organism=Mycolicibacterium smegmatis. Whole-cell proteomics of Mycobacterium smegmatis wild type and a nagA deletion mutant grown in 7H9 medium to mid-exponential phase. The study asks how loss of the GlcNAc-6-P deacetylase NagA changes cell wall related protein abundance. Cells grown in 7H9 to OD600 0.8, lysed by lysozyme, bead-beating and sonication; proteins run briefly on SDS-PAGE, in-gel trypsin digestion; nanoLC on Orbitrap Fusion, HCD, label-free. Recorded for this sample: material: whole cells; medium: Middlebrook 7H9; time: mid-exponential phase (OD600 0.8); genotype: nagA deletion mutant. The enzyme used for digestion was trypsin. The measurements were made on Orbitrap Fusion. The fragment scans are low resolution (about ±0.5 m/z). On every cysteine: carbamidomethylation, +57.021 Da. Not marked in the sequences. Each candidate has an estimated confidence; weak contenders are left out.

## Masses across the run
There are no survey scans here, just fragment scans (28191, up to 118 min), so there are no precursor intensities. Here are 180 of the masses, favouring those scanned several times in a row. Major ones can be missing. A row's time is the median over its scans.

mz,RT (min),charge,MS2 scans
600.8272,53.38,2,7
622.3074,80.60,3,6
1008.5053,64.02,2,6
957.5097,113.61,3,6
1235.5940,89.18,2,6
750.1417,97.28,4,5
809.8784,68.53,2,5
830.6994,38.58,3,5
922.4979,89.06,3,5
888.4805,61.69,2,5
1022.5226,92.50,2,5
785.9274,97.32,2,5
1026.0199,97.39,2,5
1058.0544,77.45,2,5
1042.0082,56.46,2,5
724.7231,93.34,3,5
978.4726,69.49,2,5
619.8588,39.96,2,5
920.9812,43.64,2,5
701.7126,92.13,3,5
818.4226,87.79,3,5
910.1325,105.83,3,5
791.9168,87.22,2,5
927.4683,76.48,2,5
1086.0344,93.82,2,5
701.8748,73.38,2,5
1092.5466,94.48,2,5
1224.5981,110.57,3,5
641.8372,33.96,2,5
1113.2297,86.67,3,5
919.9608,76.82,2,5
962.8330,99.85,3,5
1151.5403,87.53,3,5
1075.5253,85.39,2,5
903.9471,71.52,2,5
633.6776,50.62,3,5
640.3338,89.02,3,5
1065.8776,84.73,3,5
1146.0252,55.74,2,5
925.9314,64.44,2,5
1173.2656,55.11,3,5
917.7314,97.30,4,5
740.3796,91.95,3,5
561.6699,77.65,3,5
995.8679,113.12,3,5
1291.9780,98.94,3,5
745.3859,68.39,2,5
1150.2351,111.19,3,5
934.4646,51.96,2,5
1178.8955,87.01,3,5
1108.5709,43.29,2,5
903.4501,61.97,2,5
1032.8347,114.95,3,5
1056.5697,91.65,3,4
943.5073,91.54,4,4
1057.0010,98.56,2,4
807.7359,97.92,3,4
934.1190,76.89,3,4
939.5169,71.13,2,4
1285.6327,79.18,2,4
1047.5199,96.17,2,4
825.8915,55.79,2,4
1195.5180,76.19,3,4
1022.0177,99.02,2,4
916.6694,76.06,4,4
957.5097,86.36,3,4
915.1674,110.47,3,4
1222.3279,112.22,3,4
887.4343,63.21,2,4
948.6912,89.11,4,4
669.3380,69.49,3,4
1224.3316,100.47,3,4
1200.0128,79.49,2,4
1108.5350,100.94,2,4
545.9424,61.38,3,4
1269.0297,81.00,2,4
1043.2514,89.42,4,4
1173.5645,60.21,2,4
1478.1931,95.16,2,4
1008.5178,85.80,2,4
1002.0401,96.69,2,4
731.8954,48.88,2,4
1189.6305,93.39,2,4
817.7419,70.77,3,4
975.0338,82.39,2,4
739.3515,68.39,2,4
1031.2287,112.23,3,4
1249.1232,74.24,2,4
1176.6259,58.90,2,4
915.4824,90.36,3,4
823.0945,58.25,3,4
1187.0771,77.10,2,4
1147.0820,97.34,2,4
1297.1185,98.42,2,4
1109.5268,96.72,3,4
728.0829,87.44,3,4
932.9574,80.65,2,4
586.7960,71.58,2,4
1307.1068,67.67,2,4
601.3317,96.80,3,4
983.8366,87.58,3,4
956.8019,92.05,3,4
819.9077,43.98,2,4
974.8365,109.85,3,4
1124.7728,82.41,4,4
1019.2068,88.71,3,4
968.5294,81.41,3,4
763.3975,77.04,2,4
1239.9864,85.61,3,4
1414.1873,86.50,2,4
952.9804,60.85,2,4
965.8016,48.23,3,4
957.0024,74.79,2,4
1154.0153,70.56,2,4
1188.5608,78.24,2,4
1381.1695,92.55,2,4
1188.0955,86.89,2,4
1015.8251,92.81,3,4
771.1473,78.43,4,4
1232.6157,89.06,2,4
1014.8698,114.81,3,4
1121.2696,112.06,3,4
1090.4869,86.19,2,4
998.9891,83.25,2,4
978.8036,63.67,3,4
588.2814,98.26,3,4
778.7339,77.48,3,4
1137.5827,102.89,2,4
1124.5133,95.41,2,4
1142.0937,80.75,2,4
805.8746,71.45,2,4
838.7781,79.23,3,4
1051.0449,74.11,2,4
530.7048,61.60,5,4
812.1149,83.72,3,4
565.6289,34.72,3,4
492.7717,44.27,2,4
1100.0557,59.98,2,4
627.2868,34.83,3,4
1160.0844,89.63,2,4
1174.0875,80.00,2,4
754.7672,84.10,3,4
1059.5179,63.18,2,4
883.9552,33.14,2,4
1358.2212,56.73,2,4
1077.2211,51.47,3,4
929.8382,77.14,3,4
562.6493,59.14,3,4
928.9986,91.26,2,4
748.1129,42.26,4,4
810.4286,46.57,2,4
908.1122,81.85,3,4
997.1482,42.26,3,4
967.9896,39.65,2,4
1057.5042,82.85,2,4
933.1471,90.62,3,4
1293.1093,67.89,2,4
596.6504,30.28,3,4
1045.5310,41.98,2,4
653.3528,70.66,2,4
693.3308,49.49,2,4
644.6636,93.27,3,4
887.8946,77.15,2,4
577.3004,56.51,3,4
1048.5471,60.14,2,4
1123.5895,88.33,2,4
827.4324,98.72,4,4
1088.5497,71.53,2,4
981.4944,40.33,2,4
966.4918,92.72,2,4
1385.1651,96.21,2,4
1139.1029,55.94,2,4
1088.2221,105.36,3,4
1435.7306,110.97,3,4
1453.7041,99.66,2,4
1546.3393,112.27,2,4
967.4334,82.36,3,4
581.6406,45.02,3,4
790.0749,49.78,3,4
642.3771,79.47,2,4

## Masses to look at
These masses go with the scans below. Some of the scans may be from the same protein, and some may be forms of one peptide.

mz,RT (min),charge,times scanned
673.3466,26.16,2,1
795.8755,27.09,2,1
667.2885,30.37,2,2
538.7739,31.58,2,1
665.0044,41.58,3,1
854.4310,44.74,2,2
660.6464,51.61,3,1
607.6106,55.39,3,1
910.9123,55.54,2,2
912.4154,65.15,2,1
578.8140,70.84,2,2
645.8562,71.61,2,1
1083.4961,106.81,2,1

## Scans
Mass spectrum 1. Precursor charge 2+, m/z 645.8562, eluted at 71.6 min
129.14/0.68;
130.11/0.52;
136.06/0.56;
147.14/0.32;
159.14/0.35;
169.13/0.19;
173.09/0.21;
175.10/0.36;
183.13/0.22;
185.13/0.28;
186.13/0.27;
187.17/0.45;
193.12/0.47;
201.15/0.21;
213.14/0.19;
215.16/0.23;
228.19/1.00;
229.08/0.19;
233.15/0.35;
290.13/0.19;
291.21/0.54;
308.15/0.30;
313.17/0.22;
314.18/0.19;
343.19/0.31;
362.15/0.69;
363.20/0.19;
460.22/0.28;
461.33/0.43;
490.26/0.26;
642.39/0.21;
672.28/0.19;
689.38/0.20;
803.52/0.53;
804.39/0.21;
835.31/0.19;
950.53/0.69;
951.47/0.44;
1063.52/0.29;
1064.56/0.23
First choice: AGVLFNDLVASGK (99%)
Source protein: Urocanate hydratase (hutU, A0QRN3)
Peak annotations:
129.14: b_2
147.14: y_1
187.17: y_2-NH3
228.19: b_3
291.21: y_3
313.17: a_4
362.15: y_4
363.20: y_4 13C
461.33: y_5
689.38: y_7
803.52: y_8
804.39: y_8 13C
950.53: y_9
951.47: y_9 13C
1063.52: y_10
1064.56: y_10 13C

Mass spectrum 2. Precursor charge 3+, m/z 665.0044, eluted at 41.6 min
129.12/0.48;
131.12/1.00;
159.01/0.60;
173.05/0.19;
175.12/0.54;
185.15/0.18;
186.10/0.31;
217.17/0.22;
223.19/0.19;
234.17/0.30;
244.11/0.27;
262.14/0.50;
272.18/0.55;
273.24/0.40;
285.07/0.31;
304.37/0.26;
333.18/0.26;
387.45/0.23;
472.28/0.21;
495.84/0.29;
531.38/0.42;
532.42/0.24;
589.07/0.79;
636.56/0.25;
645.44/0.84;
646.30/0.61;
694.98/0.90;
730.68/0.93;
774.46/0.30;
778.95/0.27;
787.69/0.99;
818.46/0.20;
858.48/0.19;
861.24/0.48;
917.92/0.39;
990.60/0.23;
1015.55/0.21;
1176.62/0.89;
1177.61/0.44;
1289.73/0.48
First choice: SANFNAVIGESEKDVKER (99%)
Source protein: Luciferase-like protein (MSMEI_5564, I7GFN4)
Peak annotations:
131.12: a_2
159.01: b_2
175.12: y_1
304.37: y_2
495.84: y_8(2+)
531.38: y_4
589.07: y_10(2+)
645.44: y_11(2+)
694.98: y_12(2+)
730.68: y_13(2+)
774.46: y_6
787.69: y_14(2+)
861.24: y_15(2+)
917.92: y_16(2+)
990.60: y_8
1176.62: y_10
1177.61: y_10 13C
1289.73: y_11

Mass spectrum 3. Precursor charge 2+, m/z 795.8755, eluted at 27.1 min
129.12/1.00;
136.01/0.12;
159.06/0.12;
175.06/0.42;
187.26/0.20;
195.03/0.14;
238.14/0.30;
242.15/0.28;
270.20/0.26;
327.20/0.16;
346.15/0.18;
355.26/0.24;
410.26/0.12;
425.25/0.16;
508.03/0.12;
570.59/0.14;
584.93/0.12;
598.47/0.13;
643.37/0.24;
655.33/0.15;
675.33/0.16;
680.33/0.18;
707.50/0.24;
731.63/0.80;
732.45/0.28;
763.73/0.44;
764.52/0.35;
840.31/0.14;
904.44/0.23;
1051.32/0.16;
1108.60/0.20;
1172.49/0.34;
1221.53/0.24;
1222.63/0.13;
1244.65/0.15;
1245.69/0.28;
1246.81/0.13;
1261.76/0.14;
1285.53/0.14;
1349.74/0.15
First choice: IKLGQM[Oxidation]CTAM[Oxidation]SYR (98%)
Source protein: Luciferase-like protein (MSMEI_5564, I7GFN4)
Peak annotations:
136.01: imm. Y
175.06: y_1
242.15: b_2
327.20: a_3
355.26: b_3
425.25: y_3
643.37: y_5
675.33: y_11(2+)
904.44: y_7
1051.32: y_8
1349.74: y_11

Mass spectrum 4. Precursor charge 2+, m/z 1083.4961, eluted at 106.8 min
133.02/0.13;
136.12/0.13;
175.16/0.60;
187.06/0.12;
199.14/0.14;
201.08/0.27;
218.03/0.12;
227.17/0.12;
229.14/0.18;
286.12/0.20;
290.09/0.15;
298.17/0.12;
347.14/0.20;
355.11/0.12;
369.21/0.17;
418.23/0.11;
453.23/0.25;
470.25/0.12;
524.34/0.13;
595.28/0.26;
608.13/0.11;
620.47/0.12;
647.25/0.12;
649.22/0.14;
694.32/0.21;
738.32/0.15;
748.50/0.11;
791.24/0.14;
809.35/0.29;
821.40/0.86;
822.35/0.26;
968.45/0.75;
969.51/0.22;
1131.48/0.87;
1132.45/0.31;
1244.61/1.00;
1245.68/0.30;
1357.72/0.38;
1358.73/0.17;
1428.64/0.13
First choice: DLGCEYAILYFPEAAYDR (99%)
Source protein: Luciferase-like protein (MSMEI_5564, I7GFN4)
Peak annotations:
136.12: imm. Y
175.16: y_1
201.08: a_2
229.14: b_2
286.12: b_3
290.09: y_2
418.23: a_4
453.23: y_3
524.34: y_4
595.28: y_5
738.32: b_6
791.24: b_7-H2O
809.35: b_7
821.40: y_7
822.35: y_7 13C
968.45: y_8
969.51: y_8 13C
1131.48: y_9
1132.45: y_9 13C
1244.61: y_10
1245.68: y_10 13C
1357.72: y_11
1358.73: y_11 13C
1428.64: y_12

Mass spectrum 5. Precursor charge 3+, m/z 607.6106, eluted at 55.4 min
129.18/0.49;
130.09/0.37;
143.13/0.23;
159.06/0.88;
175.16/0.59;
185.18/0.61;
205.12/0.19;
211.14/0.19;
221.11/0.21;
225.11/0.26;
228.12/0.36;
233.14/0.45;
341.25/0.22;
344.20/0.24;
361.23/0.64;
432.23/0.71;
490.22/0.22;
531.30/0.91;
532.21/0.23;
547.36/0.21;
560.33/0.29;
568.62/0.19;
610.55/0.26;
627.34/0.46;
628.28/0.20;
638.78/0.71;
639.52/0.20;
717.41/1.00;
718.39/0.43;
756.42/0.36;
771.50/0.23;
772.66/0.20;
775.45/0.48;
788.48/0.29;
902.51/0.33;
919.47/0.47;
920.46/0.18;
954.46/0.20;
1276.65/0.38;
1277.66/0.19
First choice: VQM[Oxidation]GIGGGWYEHEWR (99%)
Source protein: Luciferase-like protein (MSMEI_5564, I7GFN4)
Peak annotations:
159.06: imm. W
175.16: y_1
211.14: b_2-NH3
228.12: b_2
344.20: y_2-NH3
361.23: y_2
432.23: b_4
490.22: y_3
610.55: y_9(2+)
627.34: y_4
628.28: y_4 13C
638.78: y_10(2+)
756.42: y_5
788.48: y_13-H2O(2+)
902.51: b_9
919.47: y_6
920.46: y_6 13C
1276.65: y_10
1277.66: y_10 13C

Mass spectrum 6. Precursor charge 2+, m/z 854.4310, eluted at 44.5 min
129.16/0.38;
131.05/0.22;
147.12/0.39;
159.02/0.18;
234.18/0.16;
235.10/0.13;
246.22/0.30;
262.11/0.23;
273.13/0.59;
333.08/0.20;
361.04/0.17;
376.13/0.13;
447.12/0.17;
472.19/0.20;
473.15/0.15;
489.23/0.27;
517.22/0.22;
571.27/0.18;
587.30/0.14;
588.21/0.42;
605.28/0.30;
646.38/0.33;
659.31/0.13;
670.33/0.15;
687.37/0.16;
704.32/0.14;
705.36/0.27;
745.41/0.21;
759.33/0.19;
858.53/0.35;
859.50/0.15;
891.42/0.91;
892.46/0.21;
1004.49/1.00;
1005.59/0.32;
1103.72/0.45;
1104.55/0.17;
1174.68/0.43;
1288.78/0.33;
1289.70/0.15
Compared with scan 2, the neutral mass is about 285.14 Da lighter. Shared peaks include that scan's b_2. Shifted by that mass: scan 2's y_4 to 246.22 (y_2 here), y_6 to 489.23 (y_4 here), y_8 to 705.36 (y_6 here), y_10 to 891.42 (y_8 here), y_11 to 1004.49 (y_9 here).
First choice: SANFNAVIGESEKDVK (99%)
Source protein: Luciferase-like protein (MSMEI_5564, I7GFN4)
Peak annotations:
129.16: y_1-H2O
131.05: a_2
147.12: y_1
159.02: b_2
246.22: y_2
273.13: b_3
472.19: y_4-NH3
489.23: y_4
517.22: b_5-NH3
587.30: b_6-H2O
588.21: b_6-NH3
605.28: b_6
687.37: b_7-NH3 or y_6-H2O
704.32: b_7
705.36: y_6
891.42: y_8
892.46: y_8 13C
1004.49: y_9
1005.59: y_9 13C
1103.72: y_10
1104.55: y_10 13C
1174.68: y_11
1288.78: y_12
1289.70: y_12 13C

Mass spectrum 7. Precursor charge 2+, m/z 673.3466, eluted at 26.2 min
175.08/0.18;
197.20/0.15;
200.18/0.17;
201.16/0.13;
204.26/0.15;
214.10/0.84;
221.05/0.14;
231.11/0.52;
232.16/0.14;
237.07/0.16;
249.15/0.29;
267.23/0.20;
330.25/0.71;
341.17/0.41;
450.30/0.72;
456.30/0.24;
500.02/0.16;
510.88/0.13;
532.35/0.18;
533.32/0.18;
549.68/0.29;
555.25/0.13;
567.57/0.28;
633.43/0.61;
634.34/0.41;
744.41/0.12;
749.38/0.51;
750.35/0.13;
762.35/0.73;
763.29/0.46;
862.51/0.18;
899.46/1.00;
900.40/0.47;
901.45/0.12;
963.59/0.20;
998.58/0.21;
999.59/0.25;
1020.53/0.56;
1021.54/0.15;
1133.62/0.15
First choice: FTVVHETGAATGR (99%)
Source protein: Phosphoesterase (MSMEG_6343, A0R5X3)
Peak annotations:
175.08: y_1
214.10: y_2-H2O
221.05: a_2
231.11: b_2-H2O
232.16: y_2
249.15: b_2
330.25: b_3-H2O
450.30: y_9(2+)
500.02: y_10(2+)
532.35: y_6
633.43: y_7
744.41: y_8-H2O
762.35: y_8
763.29: y_8 13C
899.46: y_9
900.40: y_9 13C
998.58: y_10

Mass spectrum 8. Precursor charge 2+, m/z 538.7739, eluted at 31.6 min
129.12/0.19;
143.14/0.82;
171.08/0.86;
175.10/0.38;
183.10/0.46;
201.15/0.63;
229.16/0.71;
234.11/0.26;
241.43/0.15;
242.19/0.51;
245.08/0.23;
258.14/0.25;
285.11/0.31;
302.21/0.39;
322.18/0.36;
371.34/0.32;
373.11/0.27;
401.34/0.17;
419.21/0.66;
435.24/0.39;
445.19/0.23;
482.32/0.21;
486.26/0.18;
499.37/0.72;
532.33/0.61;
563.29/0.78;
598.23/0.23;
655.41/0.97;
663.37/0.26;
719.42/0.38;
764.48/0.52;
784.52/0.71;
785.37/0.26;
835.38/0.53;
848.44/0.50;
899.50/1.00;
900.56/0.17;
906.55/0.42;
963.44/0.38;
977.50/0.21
First choice: LDEGVQIM[Oxidation]R (99%)
Source protein: Luciferase-like protein (MSMEI_5564, I7GFN4)
Peak annotations:
175.10: y_1
201.15: a_2
229.16: b_2
322.18: y_2
435.24: y_3
482.32: y_8(2+)
486.26: a_5
563.29: y_4
719.42: y_6
848.44: y_7
963.44: y_8

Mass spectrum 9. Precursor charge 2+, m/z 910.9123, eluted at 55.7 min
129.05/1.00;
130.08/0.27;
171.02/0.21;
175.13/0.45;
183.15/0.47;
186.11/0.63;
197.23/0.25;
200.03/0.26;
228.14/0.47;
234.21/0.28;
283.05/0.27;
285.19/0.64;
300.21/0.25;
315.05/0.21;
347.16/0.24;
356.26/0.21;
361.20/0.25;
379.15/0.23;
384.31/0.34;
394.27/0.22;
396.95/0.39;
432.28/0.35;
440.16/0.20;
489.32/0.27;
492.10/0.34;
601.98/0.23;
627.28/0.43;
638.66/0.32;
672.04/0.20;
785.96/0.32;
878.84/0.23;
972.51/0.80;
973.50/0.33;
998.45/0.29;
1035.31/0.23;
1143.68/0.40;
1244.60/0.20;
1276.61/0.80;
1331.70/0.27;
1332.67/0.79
The same neutral mass as scan 5, at another charge and at about the same time. The peaks in common include scan 5's b_2, b_4, y_1, y_2, y_4, y_10 and y_10(2+).
First choice: VQM[Oxidation]GIGGGWYEHEWR (99%)
Source protein: Luciferase-like protein (MSMEI_5564, I7GFN4)
Peak annotations:
175.13: y_1
200.03: a_2
228.14: b_2
347.16: a_3
361.20: y_2
432.28: b_4
627.28: y_4
638.66: y_10(2+)
1276.61: y_10
1331.70: b_12

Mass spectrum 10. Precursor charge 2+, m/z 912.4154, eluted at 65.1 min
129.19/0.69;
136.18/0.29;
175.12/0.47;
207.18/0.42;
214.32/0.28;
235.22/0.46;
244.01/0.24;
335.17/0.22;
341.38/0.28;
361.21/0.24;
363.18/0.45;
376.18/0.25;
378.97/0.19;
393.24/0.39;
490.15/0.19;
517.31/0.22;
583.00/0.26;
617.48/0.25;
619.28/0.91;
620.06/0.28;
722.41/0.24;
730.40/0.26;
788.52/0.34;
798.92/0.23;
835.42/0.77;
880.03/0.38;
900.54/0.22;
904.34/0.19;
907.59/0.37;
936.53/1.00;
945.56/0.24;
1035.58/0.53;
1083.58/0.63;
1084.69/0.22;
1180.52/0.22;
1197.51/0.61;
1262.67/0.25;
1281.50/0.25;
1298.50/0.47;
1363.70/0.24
First choice: YAQYTNFTSEPEAFR (99%)
Source protein: Luciferase-like protein (MSMEI_5564, I7GFN4)
Peak annotations:
175.12: y_1
207.18: a_2
235.22: b_2
335.17: a_3
363.18: b_3
376.18: y_3-NH3
393.24: y_3
619.28: y_5
722.41: y_12-H2O(2+)
730.40: y_6-H2O
835.42: y_7
904.34: parent-NH3(2+)
936.53: y_8
1083.58: y_9
1084.69: y_9 13C
1180.52: y_10-NH3
1197.51: y_10
1281.50: y_11-NH3
1298.50: y_11

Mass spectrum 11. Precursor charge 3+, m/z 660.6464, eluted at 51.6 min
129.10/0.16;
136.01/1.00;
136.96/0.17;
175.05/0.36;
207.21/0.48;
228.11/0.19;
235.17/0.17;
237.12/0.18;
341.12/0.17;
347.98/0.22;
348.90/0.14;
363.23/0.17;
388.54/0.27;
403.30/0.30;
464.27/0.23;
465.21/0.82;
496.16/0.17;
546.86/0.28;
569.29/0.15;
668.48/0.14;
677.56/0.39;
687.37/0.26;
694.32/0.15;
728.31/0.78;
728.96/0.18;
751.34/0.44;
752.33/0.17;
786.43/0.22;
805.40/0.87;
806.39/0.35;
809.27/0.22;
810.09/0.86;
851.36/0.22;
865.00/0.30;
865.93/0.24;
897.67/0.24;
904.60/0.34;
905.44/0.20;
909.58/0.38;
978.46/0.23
Relative to scan 10, this peptide measures about 156.10 Da heavier. Shared peaks include that scan's b_2, b_3 and y_1.
First choice: YAQYTNFTSEPEAFRR (99%)
Source protein: Luciferase-like protein (MSMEI_5564, I7GFN4)
Peak annotations:
136.01: imm. Y
175.05: y_1
207.21: a_2
235.17: b_2
363.23: b_3
388.54: y_6(2+)
496.16: y_8(2+)
546.86: y_9(2+)
668.48: y_11-H2O(2+)
677.56: y_11(2+)
728.31: y_12(2+)
809.27: y_13(2+)
904.60: y_7
905.44: y_7 13C

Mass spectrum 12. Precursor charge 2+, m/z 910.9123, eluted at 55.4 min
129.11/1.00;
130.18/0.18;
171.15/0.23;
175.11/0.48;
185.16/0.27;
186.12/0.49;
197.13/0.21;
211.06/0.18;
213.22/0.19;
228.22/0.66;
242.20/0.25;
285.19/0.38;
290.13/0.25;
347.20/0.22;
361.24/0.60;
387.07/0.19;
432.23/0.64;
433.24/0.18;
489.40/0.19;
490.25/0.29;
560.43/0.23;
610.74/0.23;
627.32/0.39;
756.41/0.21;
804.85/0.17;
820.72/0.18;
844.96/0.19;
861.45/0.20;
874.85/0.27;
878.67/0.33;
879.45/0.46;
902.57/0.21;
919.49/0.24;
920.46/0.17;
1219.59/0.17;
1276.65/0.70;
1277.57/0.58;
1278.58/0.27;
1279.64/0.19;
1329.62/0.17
Same precursor as scan 9 and at about the same time. The peaks in common include scan 9's b_2, b_4, y_1, y_2, y_4 and y_10.
First choice: VQM[Oxidation]GIGGGWYEHEWR (99%)
Source protein: Luciferase-like protein (MSMEI_5564, I7GFN4)
Peak annotations:
175.11: y_1
211.06: b_2-NH3
228.22: b_2
347.20: a_3
361.24: y_2
432.23: b_4
433.24: b_4 13C
490.25: y_3
627.32: y_4
756.41: y_5
861.45: y_14(2+)
919.49: y_6
920.46: y_6 13C
1219.59: y_9
1276.65: y_10
1277.57: y_10 13C

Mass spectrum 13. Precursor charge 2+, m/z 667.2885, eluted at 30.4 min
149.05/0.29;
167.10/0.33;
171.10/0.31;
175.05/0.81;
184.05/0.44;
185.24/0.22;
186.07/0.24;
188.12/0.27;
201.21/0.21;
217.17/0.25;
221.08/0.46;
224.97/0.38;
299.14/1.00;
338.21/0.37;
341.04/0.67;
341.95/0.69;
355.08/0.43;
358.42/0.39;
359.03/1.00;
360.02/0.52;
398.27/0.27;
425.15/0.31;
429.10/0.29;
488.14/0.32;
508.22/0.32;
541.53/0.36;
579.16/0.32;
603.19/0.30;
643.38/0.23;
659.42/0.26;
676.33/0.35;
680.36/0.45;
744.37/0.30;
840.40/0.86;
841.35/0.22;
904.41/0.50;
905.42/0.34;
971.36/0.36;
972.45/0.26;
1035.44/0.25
Compared with scan 3, this peptide measures about 257.17 Da lighter. The peaks in common include scan 3's y_1, y_3, y_5 and y_7.
First choice: LGQMCTAM[Oxidation]SYR (99%)
Source protein: Luciferase-like protein (MSMEI_5564, I7GFN4)
Peak annotations:
171.10: b_2
175.05: y_1
299.14: b_3
338.21: y_2
425.15: y_3
643.38: y_5
744.37: y_6
904.41: y_7
905.42: y_7 13C
1035.44: y_8

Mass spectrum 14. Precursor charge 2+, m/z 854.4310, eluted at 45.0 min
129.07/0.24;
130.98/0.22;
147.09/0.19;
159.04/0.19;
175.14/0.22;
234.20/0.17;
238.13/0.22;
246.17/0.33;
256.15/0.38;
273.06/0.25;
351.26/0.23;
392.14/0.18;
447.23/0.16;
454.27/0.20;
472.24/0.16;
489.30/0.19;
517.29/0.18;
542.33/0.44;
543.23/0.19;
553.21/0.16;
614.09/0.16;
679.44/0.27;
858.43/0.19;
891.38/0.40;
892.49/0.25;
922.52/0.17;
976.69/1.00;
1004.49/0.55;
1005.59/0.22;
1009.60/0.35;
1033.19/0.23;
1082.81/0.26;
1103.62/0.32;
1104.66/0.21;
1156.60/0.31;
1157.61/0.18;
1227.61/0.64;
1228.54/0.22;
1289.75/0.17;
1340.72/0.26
The same precursor as scan 6 and at about the same time. Shared peaks include scan 6's b_2, b_3, y_1, y_2, y_4, y_8, y_9 and y_10.
First choice: SANFNAVIGESEKDVK (99%)
Source protein: Luciferase-like protein (MSMEI_5564, I7GFN4)
Peak annotations:
129.07: y_1-H2O
130.98: a_2
147.09: y_1
159.04: b_2
246.17: y_2
256.15: b_3-NH3
273.06: b_3
392.14: a_4
472.24: y_4-NH3
489.30: y_4
517.29: b_5-NH3
891.38: y_8
892.49: y_8 13C
1004.49: y_9
1005.59: y_9 13C
1103.62: y_10
1104.66: y_10 13C

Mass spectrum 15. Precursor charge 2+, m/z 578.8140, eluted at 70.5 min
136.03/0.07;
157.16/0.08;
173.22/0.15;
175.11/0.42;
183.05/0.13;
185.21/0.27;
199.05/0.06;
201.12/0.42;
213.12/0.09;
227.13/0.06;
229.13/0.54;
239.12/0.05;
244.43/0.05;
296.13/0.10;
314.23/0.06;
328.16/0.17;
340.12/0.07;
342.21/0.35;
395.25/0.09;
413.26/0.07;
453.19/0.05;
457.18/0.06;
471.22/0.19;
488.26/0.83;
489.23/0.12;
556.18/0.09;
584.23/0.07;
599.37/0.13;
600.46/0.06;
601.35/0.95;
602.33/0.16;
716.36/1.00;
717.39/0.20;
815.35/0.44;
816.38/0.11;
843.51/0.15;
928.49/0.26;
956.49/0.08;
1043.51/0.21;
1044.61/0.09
First choice: LDLVDIPTDR (99%)
Source protein: Luciferase-like protein (MSMEI_5564, I7GFN4)
Peak annotations:
157.16: y_1-H2O
175.11: y_1
201.12: a_2
229.13: b_2
314.23: a_3
342.21: b_3
413.26: a_4
471.22: y_4-NH3
488.26: y_4
489.23: y_4 13C
556.18: b_5
584.23: y_5-NH3
601.35: y_5
602.33: y_5 13C
716.36: y_6
717.39: y_6 13C
815.35: y_7
816.38: y_7 13C
928.49: y_8
1043.51: y_9
1044.61: y_9 13C

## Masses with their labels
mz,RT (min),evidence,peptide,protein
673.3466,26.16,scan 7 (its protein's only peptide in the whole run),FTVVHETGAATGR,Phosphoesterase (A0R5X3) (rests on one peptide)
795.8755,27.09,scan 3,IKLGQM[Oxidation]CTAM[Oxidation]SYR,Luciferase-like protein (I7GFN4)
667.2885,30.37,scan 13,LGQMCTAM[Oxidation]SYR,Luciferase-like protein (I7GFN4)
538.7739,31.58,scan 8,LDEGVQIM[Oxidation]R,Luciferase-like protein (I7GFN4)
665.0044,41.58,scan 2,SANFNAVIGESEKDVKER,Luciferase-like protein (I7GFN4)
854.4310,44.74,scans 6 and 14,SANFNAVIGESEKDVK,Luciferase-like protein (I7GFN4)
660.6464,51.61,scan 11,YAQYTNFTSEPEAFRR,Luciferase-like protein (I7GFN4)
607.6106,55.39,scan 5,VQM[Oxidation]GIGGGWYEHEWR,Luciferase-like protein (I7GFN4)
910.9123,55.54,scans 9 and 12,VQM[Oxidation]GIGGGWYEHEWR,Luciferase-like protein (I7GFN4)
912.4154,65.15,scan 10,YAQYTNFTSEPEAFR,Luciferase-like protein (I7GFN4)
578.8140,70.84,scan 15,LDLVDIPTDR,Luciferase-like protein (I7GFN4)
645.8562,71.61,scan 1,AGVLFNDLVASGK,hutU
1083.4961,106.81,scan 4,DLGCEYAILYFPEAAYDR,Luciferase-like protein (I7GFN4)

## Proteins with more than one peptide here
- Scans 2, 3, 4, 5, 6, 8, 9, 10, 11, 12, 13, 14 and 15: 10 peptides of Luciferase-like protein (MSMEI_5564, I7GFN4). These scans cover residues 13-22, 77-89, 109-123, 139-147, 198-213, 235-252 and 298-315 of its 330 residues.